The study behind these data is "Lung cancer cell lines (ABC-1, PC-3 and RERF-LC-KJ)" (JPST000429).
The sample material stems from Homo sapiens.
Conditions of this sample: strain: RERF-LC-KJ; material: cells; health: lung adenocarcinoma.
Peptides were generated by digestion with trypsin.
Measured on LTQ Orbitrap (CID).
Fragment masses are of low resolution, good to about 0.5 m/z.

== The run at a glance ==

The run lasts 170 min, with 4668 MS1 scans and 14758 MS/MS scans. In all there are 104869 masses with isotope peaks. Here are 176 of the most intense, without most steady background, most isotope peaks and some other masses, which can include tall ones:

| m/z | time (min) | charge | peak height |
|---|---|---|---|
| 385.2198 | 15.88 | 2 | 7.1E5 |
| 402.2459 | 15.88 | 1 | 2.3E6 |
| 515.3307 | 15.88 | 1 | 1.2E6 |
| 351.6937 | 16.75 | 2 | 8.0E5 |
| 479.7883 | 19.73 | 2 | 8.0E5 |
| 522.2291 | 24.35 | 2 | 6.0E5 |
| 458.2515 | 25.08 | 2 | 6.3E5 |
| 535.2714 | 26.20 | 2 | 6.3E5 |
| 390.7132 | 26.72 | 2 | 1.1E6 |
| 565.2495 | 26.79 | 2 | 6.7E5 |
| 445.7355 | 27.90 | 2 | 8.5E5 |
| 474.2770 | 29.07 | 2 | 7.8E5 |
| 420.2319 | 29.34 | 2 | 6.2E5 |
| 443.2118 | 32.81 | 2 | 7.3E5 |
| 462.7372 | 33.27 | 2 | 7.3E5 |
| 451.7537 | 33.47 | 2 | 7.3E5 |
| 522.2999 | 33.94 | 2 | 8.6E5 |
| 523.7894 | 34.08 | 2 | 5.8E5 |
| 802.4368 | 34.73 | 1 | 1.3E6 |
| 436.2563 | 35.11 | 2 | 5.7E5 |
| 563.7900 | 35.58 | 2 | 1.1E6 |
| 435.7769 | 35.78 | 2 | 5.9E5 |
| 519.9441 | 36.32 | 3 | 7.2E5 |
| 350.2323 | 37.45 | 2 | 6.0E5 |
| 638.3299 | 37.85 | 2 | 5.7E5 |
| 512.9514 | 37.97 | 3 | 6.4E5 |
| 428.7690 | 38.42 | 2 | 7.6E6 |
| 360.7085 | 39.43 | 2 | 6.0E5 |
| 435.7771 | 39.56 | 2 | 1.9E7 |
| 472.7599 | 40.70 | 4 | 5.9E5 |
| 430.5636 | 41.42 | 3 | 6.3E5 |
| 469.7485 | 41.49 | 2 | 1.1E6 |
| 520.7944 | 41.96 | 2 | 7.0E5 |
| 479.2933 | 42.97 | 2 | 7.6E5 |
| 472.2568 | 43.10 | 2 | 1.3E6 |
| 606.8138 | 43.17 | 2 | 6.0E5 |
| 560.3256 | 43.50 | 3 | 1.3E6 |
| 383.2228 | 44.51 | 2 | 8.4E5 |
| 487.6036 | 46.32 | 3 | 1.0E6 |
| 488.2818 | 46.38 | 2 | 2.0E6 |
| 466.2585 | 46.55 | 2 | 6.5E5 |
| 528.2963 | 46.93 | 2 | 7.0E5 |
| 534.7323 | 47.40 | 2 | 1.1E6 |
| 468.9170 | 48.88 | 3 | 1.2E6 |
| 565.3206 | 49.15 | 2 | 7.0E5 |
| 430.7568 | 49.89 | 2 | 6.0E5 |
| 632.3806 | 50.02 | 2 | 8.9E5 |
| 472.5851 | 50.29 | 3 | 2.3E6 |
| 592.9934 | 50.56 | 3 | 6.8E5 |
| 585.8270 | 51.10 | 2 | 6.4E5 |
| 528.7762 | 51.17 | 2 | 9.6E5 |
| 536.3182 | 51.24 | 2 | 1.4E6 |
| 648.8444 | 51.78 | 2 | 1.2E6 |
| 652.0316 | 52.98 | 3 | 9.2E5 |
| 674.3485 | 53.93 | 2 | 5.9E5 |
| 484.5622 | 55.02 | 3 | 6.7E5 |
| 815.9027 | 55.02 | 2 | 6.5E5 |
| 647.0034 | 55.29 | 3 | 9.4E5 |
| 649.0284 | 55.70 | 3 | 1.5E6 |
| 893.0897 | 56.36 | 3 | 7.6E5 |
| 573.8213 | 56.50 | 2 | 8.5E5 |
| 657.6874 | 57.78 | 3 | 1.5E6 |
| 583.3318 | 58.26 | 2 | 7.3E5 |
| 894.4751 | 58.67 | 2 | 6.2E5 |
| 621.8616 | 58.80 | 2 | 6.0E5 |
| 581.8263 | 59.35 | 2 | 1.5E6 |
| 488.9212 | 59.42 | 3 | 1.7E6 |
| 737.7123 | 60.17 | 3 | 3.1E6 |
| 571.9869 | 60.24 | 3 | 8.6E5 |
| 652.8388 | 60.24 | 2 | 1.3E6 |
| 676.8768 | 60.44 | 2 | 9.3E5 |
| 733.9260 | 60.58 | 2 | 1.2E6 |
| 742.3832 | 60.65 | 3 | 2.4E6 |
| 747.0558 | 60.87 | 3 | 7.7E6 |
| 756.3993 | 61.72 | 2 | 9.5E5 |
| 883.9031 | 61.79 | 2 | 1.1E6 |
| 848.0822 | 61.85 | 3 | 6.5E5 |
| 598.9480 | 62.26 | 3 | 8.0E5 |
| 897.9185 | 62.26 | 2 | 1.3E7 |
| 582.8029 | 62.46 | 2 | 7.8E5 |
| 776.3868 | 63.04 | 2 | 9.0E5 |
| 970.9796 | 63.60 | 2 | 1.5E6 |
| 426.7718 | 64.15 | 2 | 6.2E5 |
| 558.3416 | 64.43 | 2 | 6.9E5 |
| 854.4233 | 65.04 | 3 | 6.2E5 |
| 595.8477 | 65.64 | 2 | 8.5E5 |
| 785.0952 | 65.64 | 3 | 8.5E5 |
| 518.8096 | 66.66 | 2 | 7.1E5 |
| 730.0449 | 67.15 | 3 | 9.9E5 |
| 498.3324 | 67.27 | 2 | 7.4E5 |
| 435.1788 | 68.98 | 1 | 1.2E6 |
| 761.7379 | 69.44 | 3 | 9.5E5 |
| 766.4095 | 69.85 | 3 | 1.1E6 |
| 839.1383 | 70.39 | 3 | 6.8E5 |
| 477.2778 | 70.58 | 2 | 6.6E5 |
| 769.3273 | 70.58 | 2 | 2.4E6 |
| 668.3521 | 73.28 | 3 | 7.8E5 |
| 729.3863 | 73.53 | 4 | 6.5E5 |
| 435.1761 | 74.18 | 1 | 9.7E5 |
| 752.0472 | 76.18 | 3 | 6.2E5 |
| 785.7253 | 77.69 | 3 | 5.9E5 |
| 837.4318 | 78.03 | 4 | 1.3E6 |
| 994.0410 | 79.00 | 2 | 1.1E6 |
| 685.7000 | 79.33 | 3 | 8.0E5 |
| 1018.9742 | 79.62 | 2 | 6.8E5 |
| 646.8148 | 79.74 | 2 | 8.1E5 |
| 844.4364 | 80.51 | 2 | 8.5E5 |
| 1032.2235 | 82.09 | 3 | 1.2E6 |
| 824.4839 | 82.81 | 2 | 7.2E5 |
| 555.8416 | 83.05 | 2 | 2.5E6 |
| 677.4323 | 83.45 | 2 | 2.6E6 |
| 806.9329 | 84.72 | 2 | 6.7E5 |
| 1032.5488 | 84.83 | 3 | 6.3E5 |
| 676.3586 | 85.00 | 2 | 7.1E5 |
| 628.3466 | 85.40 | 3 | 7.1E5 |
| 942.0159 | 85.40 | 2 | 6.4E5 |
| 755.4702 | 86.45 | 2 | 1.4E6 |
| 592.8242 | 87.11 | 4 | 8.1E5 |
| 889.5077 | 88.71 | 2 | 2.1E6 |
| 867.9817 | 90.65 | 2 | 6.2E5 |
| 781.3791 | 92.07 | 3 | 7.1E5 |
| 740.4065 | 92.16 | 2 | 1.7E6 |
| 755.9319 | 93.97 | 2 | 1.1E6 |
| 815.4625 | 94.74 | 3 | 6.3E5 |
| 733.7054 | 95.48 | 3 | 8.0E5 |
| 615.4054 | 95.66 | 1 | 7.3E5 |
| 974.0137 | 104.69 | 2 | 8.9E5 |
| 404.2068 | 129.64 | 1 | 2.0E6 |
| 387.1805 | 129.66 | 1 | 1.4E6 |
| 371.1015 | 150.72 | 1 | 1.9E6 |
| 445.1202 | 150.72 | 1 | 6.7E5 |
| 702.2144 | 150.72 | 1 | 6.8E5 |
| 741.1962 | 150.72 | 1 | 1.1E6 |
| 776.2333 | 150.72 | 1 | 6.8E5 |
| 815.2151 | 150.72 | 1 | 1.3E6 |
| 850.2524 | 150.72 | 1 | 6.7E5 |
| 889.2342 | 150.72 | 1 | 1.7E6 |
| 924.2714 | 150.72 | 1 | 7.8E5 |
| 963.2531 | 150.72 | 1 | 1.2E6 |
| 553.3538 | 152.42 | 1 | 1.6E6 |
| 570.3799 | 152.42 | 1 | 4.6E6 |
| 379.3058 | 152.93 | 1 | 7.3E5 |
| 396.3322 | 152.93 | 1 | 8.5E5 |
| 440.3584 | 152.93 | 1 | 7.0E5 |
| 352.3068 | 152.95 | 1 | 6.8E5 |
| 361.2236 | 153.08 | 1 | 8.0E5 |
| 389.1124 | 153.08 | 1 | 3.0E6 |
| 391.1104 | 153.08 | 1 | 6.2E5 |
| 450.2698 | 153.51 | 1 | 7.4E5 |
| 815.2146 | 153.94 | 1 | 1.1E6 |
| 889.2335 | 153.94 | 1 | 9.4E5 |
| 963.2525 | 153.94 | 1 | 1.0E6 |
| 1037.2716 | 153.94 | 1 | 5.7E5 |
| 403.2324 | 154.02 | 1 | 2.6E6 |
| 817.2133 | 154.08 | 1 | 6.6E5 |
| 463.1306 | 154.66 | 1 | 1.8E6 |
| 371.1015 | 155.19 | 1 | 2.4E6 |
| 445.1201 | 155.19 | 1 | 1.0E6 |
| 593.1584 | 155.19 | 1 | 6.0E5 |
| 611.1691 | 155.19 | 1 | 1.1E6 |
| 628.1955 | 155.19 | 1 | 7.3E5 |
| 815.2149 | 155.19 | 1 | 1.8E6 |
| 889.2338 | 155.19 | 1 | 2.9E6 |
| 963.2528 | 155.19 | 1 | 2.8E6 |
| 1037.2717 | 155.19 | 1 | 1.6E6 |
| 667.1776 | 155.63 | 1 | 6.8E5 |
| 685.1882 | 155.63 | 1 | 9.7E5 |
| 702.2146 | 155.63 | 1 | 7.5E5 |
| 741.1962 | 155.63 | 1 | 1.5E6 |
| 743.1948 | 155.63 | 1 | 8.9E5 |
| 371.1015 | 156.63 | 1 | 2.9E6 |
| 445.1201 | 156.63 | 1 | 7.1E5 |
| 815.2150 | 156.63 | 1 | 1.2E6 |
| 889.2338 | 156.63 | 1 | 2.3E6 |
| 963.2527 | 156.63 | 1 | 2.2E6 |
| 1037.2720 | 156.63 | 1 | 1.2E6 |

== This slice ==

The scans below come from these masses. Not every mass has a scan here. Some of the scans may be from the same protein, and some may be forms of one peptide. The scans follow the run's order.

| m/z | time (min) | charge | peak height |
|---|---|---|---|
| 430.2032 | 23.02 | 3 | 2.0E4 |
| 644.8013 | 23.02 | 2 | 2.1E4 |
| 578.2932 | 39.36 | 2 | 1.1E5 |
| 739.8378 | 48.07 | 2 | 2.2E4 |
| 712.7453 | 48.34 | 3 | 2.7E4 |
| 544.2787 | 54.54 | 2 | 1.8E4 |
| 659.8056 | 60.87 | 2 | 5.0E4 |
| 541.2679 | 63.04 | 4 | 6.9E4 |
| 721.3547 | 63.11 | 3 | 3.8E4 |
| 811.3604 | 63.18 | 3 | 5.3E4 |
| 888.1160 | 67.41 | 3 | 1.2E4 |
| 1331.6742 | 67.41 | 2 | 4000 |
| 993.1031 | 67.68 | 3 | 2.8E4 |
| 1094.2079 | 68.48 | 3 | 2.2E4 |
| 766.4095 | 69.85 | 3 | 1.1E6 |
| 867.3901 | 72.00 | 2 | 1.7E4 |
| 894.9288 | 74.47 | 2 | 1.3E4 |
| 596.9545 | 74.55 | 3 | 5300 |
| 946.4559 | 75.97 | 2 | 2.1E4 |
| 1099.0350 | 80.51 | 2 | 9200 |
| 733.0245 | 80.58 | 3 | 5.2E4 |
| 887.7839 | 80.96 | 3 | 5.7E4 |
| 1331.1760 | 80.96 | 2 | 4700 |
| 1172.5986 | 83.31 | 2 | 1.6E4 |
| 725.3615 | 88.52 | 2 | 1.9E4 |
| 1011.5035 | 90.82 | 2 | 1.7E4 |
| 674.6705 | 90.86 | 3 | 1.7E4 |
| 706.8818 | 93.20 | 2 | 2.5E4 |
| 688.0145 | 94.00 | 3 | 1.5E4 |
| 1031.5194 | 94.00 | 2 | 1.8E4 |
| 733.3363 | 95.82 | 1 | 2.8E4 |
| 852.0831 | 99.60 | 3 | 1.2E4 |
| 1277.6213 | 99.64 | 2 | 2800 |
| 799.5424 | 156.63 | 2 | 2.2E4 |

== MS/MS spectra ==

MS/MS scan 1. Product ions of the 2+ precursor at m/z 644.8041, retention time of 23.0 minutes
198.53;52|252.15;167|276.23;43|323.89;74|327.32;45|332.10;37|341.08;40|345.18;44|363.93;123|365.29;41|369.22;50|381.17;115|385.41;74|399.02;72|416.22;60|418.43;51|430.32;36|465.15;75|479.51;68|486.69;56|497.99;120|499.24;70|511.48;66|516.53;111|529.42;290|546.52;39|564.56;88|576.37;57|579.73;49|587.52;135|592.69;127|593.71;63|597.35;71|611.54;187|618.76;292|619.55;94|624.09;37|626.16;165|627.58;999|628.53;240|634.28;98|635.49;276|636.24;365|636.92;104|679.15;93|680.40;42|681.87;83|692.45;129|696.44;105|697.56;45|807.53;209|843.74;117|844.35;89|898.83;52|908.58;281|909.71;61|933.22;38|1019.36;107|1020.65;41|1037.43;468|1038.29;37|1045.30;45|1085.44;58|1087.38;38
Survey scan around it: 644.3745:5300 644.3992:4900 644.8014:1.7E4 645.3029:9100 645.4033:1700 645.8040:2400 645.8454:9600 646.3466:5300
Plausible peptides:
1. NHETDVNFQGK (very high, 99%)
Ions assigned:
1037.43 → y9
636.24 → precursor-H2O^2
908.58 → y8
807.53 → y7
252.15 → b2
692.45 → y6
381.17 → b3
696.44 → b6
465.15 → b4-NH3
597.35 → b5
909.71 → y8+i
1085.44 → b9
576.37 → y5-NH3
697.56 → b6+i
1020.65 → y9-NH3
1038.29 → y9+i
332.10 → y3

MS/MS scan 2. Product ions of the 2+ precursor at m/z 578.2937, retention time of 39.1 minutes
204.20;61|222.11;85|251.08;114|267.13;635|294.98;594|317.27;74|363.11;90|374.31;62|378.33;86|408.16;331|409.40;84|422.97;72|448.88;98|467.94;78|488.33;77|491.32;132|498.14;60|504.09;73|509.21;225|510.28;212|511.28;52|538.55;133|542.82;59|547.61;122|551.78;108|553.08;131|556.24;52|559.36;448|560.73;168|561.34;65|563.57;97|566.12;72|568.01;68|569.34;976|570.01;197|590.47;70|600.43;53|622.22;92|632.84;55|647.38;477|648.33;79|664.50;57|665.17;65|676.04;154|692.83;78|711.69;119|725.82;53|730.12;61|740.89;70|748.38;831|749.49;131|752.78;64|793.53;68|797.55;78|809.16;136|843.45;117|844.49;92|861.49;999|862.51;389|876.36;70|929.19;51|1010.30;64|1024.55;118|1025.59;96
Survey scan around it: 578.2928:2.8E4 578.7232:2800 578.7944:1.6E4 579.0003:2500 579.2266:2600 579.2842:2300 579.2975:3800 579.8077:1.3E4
Plausible peptides:
1. MYLTGVQTDK (very high, 99%)
Ions assigned:
861.49 → y8
569.34 → precursor-H2O^2
748.38 → y7
267.13 → a2
294.98 → b2
647.38 → y6
862.51 → y8+i
408.16 → b3
509.21 → b4
491.32 → y4 or b4-H2O
749.49 → y7+i
1024.55 → y9
843.45 → y8-H2O
1025.59 → y9+i
363.11 → y3
876.36 → b8-H2O
590.47 → y5
793.53 → b7

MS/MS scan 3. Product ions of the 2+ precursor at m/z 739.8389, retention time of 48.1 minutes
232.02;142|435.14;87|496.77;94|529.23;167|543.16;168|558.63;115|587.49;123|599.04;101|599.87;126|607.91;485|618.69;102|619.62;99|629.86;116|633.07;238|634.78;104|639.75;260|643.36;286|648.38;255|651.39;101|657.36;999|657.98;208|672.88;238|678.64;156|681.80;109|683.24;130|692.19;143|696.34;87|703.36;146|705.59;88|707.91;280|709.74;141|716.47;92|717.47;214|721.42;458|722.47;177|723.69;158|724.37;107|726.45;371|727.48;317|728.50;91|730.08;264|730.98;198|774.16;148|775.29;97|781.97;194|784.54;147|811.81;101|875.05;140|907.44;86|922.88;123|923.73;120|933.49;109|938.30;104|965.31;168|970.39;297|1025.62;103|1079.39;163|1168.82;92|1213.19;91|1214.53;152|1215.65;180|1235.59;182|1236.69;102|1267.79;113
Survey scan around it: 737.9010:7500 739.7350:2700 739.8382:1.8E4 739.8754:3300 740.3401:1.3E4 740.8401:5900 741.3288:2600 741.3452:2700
Plausible peptides:
1. VSGGVDMSSHQEVF (very low, 30%)
2. none of these (moderate, 70%)
Ions assigned:
657.36 → b13^2
607.91 → b12^2
1235.59 → y11
1079.39 → y9
1214.53 → b12
1236.69 → y11+i

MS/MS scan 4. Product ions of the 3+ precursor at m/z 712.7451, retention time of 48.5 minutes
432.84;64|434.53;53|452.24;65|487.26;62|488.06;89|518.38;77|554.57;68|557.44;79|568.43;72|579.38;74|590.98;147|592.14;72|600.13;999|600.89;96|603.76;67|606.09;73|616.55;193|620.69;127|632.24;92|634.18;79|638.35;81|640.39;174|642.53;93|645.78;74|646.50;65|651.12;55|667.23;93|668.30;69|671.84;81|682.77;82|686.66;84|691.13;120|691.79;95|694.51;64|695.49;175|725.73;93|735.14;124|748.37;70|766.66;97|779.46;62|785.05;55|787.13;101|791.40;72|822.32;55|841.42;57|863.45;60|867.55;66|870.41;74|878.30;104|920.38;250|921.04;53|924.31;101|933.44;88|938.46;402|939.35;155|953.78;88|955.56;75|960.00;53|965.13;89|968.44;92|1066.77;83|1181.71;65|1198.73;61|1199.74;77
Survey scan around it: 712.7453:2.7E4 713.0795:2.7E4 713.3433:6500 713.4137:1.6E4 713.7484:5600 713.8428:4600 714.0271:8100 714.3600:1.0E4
Plausible peptides:
1. TVAPVVTQAAPPTPTPPVPPAK (high, 90%)
Ions assigned:
600.13 → y12^2
938.46 → b10
640.39 → a7
939.35 → b10+i
590.98 → y12-H2O^2
735.14 → y15^2
968.44 → y20^2
933.44 → y19^2
518.38 → b11^2
867.55 → b9
779.46 → b8-NH3
1198.73 → y12

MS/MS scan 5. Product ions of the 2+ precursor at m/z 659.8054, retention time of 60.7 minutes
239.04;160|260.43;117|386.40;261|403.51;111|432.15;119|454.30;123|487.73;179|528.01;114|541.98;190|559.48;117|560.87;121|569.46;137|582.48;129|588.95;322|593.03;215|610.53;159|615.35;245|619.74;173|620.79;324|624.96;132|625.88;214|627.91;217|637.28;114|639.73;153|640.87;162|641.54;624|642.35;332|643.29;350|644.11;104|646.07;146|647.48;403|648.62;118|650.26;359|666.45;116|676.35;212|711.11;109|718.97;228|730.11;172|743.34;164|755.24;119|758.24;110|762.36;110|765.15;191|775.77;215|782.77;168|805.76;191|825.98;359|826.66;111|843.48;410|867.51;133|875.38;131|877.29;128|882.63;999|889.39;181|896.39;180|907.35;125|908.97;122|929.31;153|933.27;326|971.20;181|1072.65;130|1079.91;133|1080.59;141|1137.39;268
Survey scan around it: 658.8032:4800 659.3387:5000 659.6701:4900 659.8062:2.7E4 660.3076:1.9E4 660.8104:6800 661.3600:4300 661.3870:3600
Plausible peptides:
1. IFSGPSSEQFGY (very high, 99%)
Ions assigned:
643.29 → y5
933.27 → b9
1137.39 → b11
676.35 → b7
971.20 → y9
730.11 → y6
239.04 → y2
1080.59 → b10
644.11 → y5+i

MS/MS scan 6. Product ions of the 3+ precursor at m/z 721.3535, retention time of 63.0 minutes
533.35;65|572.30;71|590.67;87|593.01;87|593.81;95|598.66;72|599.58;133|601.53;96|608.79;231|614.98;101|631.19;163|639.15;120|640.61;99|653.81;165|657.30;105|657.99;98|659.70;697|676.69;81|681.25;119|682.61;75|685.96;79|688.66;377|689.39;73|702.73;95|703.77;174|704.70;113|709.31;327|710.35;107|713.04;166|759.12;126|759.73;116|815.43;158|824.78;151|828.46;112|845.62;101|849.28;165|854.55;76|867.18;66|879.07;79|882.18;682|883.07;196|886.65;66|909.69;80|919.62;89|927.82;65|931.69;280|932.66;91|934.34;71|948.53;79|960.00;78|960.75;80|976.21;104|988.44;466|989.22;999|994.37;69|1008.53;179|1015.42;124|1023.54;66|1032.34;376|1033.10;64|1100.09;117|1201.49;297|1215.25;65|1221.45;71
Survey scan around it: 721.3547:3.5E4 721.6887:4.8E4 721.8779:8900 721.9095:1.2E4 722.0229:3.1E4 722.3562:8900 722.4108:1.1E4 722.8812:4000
Plausible peptides:
1. VSGGVDMSSHQEVFASLFHK (very high, 99%)
Ions assigned:
659.70 → y18^3
882.18 → y15^2
988.44 → y18^2
688.66 → y19^3
1032.34 → y19^2
1008.53 → b19^2
849.28 → y7
631.19 → y5
824.78 → y14^2
759.12 → y13^2
657.30 → b13^2
640.61 → y17^3
948.53 → y8
960.00 → y17^2

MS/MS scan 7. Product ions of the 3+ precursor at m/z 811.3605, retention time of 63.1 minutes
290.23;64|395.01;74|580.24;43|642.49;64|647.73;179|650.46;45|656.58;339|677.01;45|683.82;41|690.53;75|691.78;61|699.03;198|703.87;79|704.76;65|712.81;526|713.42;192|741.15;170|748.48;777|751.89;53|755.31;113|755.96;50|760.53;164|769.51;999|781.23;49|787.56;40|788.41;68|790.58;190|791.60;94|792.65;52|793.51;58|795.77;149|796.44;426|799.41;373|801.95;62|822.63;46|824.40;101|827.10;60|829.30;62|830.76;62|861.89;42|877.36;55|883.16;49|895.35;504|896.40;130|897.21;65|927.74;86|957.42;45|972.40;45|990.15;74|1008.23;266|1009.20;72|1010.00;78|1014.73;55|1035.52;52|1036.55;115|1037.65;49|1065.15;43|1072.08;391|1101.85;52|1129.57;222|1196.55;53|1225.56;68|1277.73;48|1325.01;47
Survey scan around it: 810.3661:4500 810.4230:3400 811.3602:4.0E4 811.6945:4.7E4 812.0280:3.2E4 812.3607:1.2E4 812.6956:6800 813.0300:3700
Plausible peptides:
1. QGTDAVRTLSNAEDYLDDEDSD with an M+3 precursor (low, 55%)
2. none of these (low, 45%)
Ions assigned:
1072.08 → y19^2
829.30 → b8
1014.73 → y18^2
1196.55 → b12-H2O
580.24 → y5

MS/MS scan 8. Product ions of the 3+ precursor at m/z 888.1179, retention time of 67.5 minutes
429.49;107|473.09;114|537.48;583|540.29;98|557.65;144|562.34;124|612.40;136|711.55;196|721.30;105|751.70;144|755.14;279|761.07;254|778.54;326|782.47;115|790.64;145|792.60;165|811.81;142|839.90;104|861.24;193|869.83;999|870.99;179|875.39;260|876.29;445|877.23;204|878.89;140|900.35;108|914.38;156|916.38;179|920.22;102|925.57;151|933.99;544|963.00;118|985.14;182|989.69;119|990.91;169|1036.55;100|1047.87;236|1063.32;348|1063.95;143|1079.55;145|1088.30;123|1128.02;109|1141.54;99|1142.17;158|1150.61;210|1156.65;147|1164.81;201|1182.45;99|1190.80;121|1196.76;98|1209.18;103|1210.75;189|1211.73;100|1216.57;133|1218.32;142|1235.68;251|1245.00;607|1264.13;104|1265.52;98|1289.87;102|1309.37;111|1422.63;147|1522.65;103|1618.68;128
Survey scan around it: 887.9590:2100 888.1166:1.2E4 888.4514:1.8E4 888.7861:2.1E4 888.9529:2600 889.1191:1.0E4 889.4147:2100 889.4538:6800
Plausible peptides:
1. IVATSQTSQYGGDLTNTFGAIQYAR (high, 90%)
Ions assigned:
869.83 → b17^2
1245.00 → b24^2
537.48 → y4
933.99 → b18-H2O^2
1063.32 → b21^2
778.54 → y7
1235.68 → b24-H2O^2
711.55 → b14^2
916.38 → b9
792.60 → y15^2
925.57 → y8
1079.55 → b10
1128.02 → b22^2
721.30 → y6
1209.18 → b23^2
1522.65 → b15

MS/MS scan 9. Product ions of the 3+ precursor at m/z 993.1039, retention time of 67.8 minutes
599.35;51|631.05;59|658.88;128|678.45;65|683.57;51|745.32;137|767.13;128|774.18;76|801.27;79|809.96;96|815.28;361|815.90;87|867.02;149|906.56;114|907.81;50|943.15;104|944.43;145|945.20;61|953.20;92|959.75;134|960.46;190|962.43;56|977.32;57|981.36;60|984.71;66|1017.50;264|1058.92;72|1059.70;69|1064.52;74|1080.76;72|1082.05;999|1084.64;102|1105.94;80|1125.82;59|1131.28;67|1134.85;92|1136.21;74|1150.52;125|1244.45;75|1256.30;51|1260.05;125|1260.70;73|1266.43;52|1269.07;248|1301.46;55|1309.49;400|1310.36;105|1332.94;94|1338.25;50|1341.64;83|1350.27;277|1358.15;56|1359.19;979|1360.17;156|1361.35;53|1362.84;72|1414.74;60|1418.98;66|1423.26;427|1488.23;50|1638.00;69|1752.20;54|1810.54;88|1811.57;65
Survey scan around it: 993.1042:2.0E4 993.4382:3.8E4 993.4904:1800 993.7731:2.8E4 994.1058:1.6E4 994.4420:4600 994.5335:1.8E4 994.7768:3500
Plausible peptides:
1. GGYYYYHNLETQEGGWDEPPNFVQN (very high, 99%)
Ions assigned:
1082.05 → b18^2
1359.19 → b23^2
1423.26 → b24^2
1309.49 → b22^2
815.28 → y7
1350.27 → y22^2 or b23-H2O^2
1017.50 → b17^2
1269.07 → y21^2
867.02 → b15^2
944.43 → y8
745.32 → b12^2
959.75 → b16^2
767.13 → b6
809.96 → b13^2
1105.94 → y19^2
1131.28 → b9

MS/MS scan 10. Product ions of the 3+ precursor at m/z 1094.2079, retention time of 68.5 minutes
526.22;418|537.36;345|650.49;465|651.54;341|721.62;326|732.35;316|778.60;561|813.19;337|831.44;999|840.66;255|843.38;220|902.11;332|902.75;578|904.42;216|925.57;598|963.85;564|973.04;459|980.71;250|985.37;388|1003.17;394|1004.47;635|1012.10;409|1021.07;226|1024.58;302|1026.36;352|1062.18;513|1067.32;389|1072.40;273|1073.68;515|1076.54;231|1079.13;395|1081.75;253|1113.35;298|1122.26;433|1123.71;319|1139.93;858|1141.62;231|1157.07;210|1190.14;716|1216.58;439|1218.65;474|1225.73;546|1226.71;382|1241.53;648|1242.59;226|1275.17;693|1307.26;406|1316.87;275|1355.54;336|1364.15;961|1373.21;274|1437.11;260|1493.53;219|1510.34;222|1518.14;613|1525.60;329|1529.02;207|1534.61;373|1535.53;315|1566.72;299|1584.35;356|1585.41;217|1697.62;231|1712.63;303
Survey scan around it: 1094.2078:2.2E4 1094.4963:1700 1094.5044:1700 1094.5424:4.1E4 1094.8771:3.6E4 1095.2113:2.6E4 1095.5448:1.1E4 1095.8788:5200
Against scan 8, this peptide measures about 618.27 Da heavier. The peaks in common include scan 8's y4, y6, y7 and y8. Moved by the same mass, divided by the ion's charge: scan 8's b9 to 1534.61 (b14 here), b10 to 1697.62 (b15 here), b22^2 to 1437.11 (b27^2 here), b23^2 to 1518.14 (b28^2 here).
Plausible peptides:
1. TKEEMIVATSQTSQYGGDLTNTFGAIQYAR (very high, 99%)
Ions assigned:
831.44 → b7
1139.93 → y21^2
1190.14 → y22^2
1275.17 → y24^2
1241.53 → y11
1518.14 → b28^2
925.57 → y8
963.85 → b18^2
778.60 → y7
1225.73 → y23^2
1218.65 → b11
650.49 → y5
1534.61 → b14
1026.36 → y9
537.36 → y4
721.62 → y6
732.35 → b6
1535.53 → b14+i
1566.72 → y15-NH3
1437.11 → b27^2
840.66 → b15-H2O^2
1697.62 → b15
1242.59 → y11+i

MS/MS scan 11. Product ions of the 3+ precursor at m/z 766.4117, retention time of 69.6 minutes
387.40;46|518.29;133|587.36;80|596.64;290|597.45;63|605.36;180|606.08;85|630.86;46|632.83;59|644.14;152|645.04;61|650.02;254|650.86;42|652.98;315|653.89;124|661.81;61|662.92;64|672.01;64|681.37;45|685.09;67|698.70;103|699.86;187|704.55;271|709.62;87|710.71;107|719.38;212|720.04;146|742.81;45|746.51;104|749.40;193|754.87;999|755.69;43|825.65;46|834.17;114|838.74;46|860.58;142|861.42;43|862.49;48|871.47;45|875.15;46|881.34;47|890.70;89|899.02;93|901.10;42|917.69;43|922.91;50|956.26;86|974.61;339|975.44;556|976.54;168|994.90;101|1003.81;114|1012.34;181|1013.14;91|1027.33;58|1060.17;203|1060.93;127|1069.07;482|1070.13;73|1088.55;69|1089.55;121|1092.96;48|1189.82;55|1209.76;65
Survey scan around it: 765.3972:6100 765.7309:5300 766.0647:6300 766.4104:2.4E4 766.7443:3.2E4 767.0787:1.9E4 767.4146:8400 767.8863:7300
Plausible peptides:
1. NTQMVSSNIITPISLDDVPPR (moderate, 75%)
2. none of these (very low, 25%)
Ions assigned:
975.44 → b9
652.98 → y12-H2O^2
605.36 → y11^2
976.54 → b9+i
644.14 → b12^2 or b6-NH3
709.62 → y13-H2O^2
956.26 → b18-H2O^2
1088.55 → b10
1209.76 → y11
661.81 → y12^2
881.34 → y8-NH3
681.37 → y6-NH3

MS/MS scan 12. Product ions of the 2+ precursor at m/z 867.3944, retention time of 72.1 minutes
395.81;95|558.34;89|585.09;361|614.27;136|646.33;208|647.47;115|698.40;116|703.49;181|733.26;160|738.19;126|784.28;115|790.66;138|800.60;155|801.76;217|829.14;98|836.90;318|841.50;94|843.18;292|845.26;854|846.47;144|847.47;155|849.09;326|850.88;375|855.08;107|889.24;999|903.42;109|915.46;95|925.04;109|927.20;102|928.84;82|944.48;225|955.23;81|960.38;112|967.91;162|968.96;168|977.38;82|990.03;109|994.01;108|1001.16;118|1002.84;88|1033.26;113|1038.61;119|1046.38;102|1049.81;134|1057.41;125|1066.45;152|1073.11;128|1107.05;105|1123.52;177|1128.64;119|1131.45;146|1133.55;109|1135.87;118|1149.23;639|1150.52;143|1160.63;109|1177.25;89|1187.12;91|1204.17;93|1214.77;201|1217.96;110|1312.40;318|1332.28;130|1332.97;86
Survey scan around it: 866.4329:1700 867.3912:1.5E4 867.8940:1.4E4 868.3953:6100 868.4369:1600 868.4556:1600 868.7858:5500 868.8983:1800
Plausible peptides:
1. SGAWDESGVFIYTTSN (very high, 99%)
Ions assigned:
889.24 → b9
845.26 → y7
1149.23 → b11
585.09 → y5
1312.40 → b12
944.48 → y8
733.26 → b7
1131.45 → b11-H2O
1332.28 → y12
698.40 → y6

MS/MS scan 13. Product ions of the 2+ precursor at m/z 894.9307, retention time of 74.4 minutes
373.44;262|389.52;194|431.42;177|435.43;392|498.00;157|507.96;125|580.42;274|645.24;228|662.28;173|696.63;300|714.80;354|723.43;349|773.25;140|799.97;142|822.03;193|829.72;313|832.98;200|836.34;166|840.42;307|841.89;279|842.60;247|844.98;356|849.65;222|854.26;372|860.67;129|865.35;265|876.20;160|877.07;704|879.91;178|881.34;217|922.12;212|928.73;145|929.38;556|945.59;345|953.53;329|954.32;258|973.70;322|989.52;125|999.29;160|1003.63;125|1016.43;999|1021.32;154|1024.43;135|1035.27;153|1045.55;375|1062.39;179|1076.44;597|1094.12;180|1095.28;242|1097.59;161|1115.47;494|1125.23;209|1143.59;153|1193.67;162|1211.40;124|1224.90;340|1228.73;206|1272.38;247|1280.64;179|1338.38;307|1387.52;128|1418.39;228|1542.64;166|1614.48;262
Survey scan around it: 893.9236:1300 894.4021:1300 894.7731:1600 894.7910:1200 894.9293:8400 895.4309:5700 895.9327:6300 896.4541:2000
Plausible peptides:
1. VFQGELVSSFDEEFR (very high, 99%)
Ions assigned:
1016.43 → y8
1076.44 → b10-H2O
929.38 → y7
1115.47 → y9
1338.38 → b12
580.42 → y4
1228.73 → y10
1542.64 → y13
999.29 → y8-NH3
773.25 → b7

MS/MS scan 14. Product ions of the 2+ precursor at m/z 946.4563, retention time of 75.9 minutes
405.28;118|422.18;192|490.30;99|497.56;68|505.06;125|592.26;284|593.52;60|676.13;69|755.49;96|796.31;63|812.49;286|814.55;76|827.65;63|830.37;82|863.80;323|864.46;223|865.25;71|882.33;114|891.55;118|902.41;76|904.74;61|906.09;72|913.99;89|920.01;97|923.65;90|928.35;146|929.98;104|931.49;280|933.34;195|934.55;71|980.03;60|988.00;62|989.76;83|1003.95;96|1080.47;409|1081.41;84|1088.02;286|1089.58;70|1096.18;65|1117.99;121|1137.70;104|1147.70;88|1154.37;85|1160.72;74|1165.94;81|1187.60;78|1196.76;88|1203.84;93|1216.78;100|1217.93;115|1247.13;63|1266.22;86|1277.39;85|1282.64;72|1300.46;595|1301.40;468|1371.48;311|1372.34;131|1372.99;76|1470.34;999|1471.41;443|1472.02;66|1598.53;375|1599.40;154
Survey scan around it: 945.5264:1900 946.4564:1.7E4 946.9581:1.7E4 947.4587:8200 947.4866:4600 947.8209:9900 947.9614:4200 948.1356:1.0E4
Relative to scan 5, this peptide measures about 573.30 Da heavier. Recurring here: scan 5's b7, b9, b10 and b11. Moved by the same mass: that scan's y2 to 812.49 (y7 here).
Plausible peptides:
1. IFSGPSSEQFGYAVQQF (very high, 99%)
Ions assigned:
1300.46 → b12
1301.40 → b12+i
1080.47 → b10
1598.53 → b15
1371.48 → b13
812.49 → y7
592.26 → y5
933.34 → b9
422.18 → y3
1599.40 → b15+i
1372.34 → b13+i
405.28 → b4
1137.70 → b11
755.49 → y6
1081.41 → b10+i
1282.64 → b12-H2O
676.13 → b7

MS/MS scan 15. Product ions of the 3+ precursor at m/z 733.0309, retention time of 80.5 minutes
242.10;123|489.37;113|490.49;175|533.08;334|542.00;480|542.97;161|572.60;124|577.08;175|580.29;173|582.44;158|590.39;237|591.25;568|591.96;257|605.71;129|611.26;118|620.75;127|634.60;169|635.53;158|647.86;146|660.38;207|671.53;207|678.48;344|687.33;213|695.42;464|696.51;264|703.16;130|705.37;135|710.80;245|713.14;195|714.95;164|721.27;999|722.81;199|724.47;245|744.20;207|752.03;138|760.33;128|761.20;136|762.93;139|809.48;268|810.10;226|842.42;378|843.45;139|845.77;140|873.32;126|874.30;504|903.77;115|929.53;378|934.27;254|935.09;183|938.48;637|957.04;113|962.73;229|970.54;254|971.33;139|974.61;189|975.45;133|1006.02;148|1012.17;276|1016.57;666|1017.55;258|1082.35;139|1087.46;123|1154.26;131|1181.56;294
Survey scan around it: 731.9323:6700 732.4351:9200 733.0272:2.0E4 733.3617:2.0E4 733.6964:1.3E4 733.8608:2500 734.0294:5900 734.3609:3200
Compared with scan 13, the neutral mass is about 408.22 Da heavier. The peaks in common include that scan's y4, y7 and y8.
Plausible peptides:
1. SLAHVFQGELVSSFDEEFR (very high, 99%)
Ions assigned:
1016.57 → y8
938.48 → b17^2
591.25 → b11^2
874.30 → b16^2
542.00 → b10^2
695.42 → y5
842.42 → y6
929.53 → y7
678.48 → b13^2
533.08 → b10-H2O^2
1012.17 → b18^2
809.48 → b15^2
696.51 → y5+i
1017.55 → y8+i
580.29 → y4
582.44 → b11-H2O^2
845.77 → y14^2
843.45 → y6+i
752.03 → b14^2

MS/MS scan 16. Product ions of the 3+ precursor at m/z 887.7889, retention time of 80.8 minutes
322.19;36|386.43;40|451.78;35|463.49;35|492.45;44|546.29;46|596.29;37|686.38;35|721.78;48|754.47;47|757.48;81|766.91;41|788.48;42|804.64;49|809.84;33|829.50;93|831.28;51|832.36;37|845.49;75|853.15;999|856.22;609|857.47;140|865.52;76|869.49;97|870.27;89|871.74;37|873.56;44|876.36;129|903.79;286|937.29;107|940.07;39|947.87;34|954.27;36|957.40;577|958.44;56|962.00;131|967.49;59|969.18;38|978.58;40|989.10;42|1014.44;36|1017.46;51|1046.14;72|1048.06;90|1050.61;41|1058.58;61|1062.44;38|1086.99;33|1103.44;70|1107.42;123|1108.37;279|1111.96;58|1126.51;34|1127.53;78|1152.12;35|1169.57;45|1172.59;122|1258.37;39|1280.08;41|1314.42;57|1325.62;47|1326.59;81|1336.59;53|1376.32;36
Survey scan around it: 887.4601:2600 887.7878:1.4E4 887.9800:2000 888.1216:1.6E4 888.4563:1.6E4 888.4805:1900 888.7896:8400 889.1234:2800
Plausible peptides:
1. GWDLVDAVTPGPQPTLEQLEEGGPR (very high, 99%)
Ions assigned:
853.15 → y16^2
856.22 → b8
957.40 → b9
903.79 → y17^2
757.48 → y7 or b7
1127.53 → y10
1046.14 → y20^2
958.44 → b9+i
1336.59 → b13
804.64 → y15^2
1325.62 → y12
386.43 → y4
1014.44 → y9
686.38 → b6
1152.12 → y22^2

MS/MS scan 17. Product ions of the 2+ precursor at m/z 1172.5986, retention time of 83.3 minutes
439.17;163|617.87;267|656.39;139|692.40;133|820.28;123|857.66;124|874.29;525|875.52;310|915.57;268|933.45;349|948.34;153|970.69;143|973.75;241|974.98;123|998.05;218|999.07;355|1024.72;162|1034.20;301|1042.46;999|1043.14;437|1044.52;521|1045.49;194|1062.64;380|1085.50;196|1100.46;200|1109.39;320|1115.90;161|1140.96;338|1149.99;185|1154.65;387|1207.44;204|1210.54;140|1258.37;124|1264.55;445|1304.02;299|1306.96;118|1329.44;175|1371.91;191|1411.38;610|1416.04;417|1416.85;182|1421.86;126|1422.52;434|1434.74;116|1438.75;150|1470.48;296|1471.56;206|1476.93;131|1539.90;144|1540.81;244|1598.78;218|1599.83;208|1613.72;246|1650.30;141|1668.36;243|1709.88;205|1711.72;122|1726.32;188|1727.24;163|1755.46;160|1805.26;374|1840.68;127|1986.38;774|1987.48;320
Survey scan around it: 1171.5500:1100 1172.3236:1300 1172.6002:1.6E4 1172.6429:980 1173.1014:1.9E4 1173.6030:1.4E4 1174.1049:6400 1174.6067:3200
Compared with scan 14, this peptide measures about 452.28 Da heavier. The peaks in common include scan 14's b9 and b15. Shifted by that mass: that scan's y3 to 874.29 (y7 here), y5 to 1044.52 (y9 here), y6 to 1207.44 (y10 here), y7 to 1264.55 (y11 here).
Plausible peptides:
1. IFSGPSSEQFGYAVQQFINPK (very high, 99%)
Ions assigned:
1042.46 → y19^2
1411.38 → y12
874.29 → y7
1044.52 → y9
1264.55 → y11
999.07 → y18^2
933.45 → b9
1470.48 → b14
1598.78 → b15
1599.83 → b15+i
1471.56 → b14+i
1207.44 → y10
1045.49 → y9+i
1115.90 → y20^2
1755.46 → y15
970.69 → y17^2

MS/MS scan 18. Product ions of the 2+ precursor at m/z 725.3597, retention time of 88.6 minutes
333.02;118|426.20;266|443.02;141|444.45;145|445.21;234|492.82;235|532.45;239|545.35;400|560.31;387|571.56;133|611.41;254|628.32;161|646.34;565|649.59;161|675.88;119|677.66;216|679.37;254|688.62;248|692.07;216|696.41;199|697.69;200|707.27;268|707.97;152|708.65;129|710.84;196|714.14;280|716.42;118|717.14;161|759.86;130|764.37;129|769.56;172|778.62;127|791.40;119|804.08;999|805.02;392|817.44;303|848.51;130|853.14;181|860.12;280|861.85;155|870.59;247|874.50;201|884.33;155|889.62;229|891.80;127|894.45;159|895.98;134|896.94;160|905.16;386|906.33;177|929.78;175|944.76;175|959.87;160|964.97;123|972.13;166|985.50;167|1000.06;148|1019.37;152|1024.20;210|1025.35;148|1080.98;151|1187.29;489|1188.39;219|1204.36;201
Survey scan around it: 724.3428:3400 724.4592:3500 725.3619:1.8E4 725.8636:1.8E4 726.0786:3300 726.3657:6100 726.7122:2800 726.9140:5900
Plausible peptides:
1. GNIFLTSYQYPF (very high, 98%)
Ions assigned:
804.08 → y6
646.34 → b6
1187.29 → b10
545.35 → b5
805.02 → y6+i
905.16 → y7
1188.39 → b10+i
1024.20 → b9
906.33 → y7+i
717.14 → y5
1025.35 → b9+i
716.42 → precursor-H2O^2

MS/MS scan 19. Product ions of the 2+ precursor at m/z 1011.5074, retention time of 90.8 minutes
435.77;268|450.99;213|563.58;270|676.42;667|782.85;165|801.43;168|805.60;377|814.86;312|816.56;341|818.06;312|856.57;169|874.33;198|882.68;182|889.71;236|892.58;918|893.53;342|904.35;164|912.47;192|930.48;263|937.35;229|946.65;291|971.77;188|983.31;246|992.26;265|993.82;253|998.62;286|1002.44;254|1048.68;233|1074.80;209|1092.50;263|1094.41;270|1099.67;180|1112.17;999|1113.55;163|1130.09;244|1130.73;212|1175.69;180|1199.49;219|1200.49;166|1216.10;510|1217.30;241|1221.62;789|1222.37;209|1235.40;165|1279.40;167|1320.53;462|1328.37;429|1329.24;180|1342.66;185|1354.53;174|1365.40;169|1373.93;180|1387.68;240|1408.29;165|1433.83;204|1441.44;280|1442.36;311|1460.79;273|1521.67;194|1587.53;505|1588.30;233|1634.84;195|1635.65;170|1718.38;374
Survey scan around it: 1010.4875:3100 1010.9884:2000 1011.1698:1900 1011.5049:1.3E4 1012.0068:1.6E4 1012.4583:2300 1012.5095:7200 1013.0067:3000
Plausible peptides:
1. SLDWSLVETVSELQMER (very high, 99%)
Ions assigned:
892.58 → y7
1221.62 → y10
676.42 → y5
1320.53 → y11
805.60 → y6
893.53 → y7+i
1092.50 → y9
930.48 → b8
1002.44 → precursor-H2O^2
1199.49 → b11-H2O
1130.73 → b10
1433.83 → y12
912.47 → b8-H2O
801.43 → b7
1200.49 → b11-H2O+i

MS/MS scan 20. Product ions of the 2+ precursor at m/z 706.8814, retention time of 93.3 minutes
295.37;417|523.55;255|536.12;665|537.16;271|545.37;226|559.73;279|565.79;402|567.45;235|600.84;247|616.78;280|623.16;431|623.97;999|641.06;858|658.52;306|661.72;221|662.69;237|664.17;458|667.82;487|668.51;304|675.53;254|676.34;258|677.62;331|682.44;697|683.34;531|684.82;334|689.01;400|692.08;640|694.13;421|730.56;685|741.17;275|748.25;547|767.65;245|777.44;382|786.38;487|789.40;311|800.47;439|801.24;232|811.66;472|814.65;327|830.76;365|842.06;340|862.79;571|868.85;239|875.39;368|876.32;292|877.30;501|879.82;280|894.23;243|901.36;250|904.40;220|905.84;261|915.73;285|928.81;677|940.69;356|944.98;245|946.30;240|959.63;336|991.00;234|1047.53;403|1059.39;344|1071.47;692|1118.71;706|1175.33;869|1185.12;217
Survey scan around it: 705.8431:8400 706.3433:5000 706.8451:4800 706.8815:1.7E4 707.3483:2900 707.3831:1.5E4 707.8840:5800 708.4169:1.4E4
Plausible peptides:
1. VIEPQYFGLAYL (moderate, 75%)
2. none of these (very low, 25%)
Ions assigned:
1118.71 → b10
1071.47 → y9
536.12 → y5
683.34 → y6
877.30 → b7
295.37 → y2
1047.53 → b9
537.16 → y5+i
567.45 → b5

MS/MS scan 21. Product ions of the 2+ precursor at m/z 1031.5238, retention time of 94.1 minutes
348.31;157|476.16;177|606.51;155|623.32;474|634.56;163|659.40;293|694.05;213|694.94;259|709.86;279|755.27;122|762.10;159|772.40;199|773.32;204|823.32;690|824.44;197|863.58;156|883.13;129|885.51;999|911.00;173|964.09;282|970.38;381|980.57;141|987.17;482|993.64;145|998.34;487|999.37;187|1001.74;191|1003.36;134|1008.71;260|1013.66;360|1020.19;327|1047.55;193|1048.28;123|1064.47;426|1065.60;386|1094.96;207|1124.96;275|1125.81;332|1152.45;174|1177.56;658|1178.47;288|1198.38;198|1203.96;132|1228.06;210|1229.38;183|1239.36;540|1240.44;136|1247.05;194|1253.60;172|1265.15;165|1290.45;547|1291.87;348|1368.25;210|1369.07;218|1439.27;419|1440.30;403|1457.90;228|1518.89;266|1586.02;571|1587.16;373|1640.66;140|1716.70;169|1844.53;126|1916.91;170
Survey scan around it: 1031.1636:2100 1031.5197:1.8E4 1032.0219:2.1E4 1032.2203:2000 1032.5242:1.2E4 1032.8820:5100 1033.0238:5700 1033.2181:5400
Plausible peptides:
1. DLEDADLLIQLEAFEEAK (very high, 99%)
Ions assigned:
885.51 → b8
823.32 → y7
1177.56 → y10
1290.45 → y11
1239.36 → b11
998.34 → b9
623.32 → y5
1064.47 → y9
659.40 → b6
1178.47 → y10+i
1518.89 → y13
772.40 → b7
824.44 → y7+i
1047.55 → y9-NH3
999.37 → b9+i
476.16 → y4
980.57 → b9-H2O
1240.44 → b11+i

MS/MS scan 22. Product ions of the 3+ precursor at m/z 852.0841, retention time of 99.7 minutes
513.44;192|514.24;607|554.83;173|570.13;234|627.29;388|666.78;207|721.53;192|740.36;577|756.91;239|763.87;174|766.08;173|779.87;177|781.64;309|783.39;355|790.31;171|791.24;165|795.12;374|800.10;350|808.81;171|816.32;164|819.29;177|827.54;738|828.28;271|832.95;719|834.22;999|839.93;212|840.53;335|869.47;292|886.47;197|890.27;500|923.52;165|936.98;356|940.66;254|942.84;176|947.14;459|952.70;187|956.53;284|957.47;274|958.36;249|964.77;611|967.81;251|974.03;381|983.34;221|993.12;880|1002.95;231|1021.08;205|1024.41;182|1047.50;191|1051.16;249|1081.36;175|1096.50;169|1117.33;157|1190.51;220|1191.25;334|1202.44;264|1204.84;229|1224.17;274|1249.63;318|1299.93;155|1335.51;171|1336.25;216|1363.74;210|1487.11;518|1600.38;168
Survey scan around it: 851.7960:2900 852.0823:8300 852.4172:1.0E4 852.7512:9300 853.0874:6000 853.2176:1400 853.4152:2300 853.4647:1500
Plausible peptides:
1. DPTSLLGVLQAEADSTSEGLEDAVH (high, 90%)
Ions assigned:
993.12 → b20^2
964.77 → y19^2
514.24 → b5
740.36 → y7
627.29 → b6
783.39 → b8
800.10 → b16^2
1191.25 → b24-H2O^2
869.47 → y8
956.53 → y9
756.91 → y15-H2O^2
570.13 → y5
1021.08 → y20^2
886.47 → y17^2
721.53 → y14-H2O^2
1024.41 → b10
766.08 → y15^2

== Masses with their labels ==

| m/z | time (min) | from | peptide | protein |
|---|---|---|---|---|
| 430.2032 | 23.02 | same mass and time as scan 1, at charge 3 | NHETDVNFQGK | PLXNB2 |
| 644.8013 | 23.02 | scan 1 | NHETDVNFQGK | PLXNB2 |
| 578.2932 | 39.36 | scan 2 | MYLTGVQTDK | ITGA2 |
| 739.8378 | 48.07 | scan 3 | VSGGVDMSSHQEVF (only a guess) | INF2, if the peptide is right |
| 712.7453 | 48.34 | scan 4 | TVAPVVTQAAPPTPTPPVPPAK | RAPH1 |
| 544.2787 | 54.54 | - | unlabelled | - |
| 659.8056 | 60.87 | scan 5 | IFSGPSSEQFGY | ITGA2 |
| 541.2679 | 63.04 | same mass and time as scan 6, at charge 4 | VSGGVDMSSHQEVFASLFHK | INF2 |
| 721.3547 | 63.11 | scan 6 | VSGGVDMSSHQEVFASLFHK | INF2 |
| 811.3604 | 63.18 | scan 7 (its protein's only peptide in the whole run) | QGTDAVRTLSNAEDYLDDEDSD with an M+3 precursor (uncertain) | OSTF1, if the peptide is right (rests on one peptide) |
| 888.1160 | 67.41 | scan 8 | IVATSQTSQYGGDLTNTFGAIQYAR | ITGA2 |
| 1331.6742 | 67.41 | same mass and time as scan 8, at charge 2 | IVATSQTSQYGGDLTNTFGAIQYAR | ITGA2 |
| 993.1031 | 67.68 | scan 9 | GGYYYYHNLETQEGGWDEPPNFVQN | IQGAP1 |
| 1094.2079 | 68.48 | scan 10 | TKEEMIVATSQTSQYGGDLTNTFGAIQYAR | ITGA2 |
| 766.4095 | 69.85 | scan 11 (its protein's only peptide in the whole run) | NTQMVSSNIITPISLDDVPPR (uncertain) | PDE8A, if the peptide is right (rests on one peptide) |
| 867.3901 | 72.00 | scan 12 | SGAWDESGVFIYTTSN | COPA |
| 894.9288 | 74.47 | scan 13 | VFQGELVSSFDEEFR | FAM83H |
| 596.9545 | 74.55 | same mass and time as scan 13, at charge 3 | VFQGELVSSFDEEFR | FAM83H |
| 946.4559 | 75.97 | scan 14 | IFSGPSSEQFGYAVQQF | ITGA2 |
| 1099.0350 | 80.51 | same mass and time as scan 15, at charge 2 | SLAHVFQGELVSSFDEEFR | FAM83H |
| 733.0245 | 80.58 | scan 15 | SLAHVFQGELVSSFDEEFR | FAM83H |
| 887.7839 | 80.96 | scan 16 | GWDLVDAVTPGPQPTLEQLEEGGPR | INF2 |
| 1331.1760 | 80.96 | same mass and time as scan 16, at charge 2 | GWDLVDAVTPGPQPTLEQLEEGGPR | INF2 |
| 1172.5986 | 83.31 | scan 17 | IFSGPSSEQFGYAVQQFINPK | ITGA2 |
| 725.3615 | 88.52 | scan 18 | GNIFLTSYQYPF | PLXNB2 |
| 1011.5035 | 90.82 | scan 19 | SLDWSLVETVSELQMER | RAPH1 |
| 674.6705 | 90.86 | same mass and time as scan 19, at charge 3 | SLDWSLVETVSELQMER | RAPH1 |
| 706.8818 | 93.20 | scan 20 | VIEPQYFGLAYL (uncertain) | LRPPRC, if the peptide is right |
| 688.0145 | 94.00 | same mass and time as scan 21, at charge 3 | DLEDADLLIQLEAFEEAK | INF2 |
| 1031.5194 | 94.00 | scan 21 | DLEDADLLIQLEAFEEAK | INF2 |
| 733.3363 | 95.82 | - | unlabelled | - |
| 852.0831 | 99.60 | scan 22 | DPTSLLGVLQAEADSTSEGLEDAVH | INF2 |
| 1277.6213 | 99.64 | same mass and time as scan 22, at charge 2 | DPTSLLGVLQAEADSTSEGLEDAVH | INF2 |
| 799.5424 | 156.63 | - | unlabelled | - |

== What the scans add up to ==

- Scans 1 and 18: 2 peptides of Plexin-B2 (PLXNB2, O15031). These scans cover residues 601-612 and 680-690 of its 1838 residues.
- Scans 2, 5, 8, 10, 14 and 17: 6 peptides of Integrin alpha-2 (ITGA2, P17301). These scans cover residues 39-59, 231-260 and 1004-1013 of its 1181 residues.
- Scans 4 and 19: 2 peptides of Ras-associated and pleckstrin homology domains-containing protein 1 (RAPH1, Q70E73). These scans cover residues 309-325 and 793-814 of its 1250 residues.
- Scans 6, 16, 21 and 22: 4 peptides of Inverted formin-2 (INF2, Q27J81). These scans cover residues 235-252, 262-281, 1046-1070 and 1133-1157 of its 1249 residues. Scan 3 may belong here too.
- Scans 13 and 15: 2 peptides of Protein FAM83H (FAM83H, Q6ZRV2). These scans cover residues 257-275 of its 1179 residues.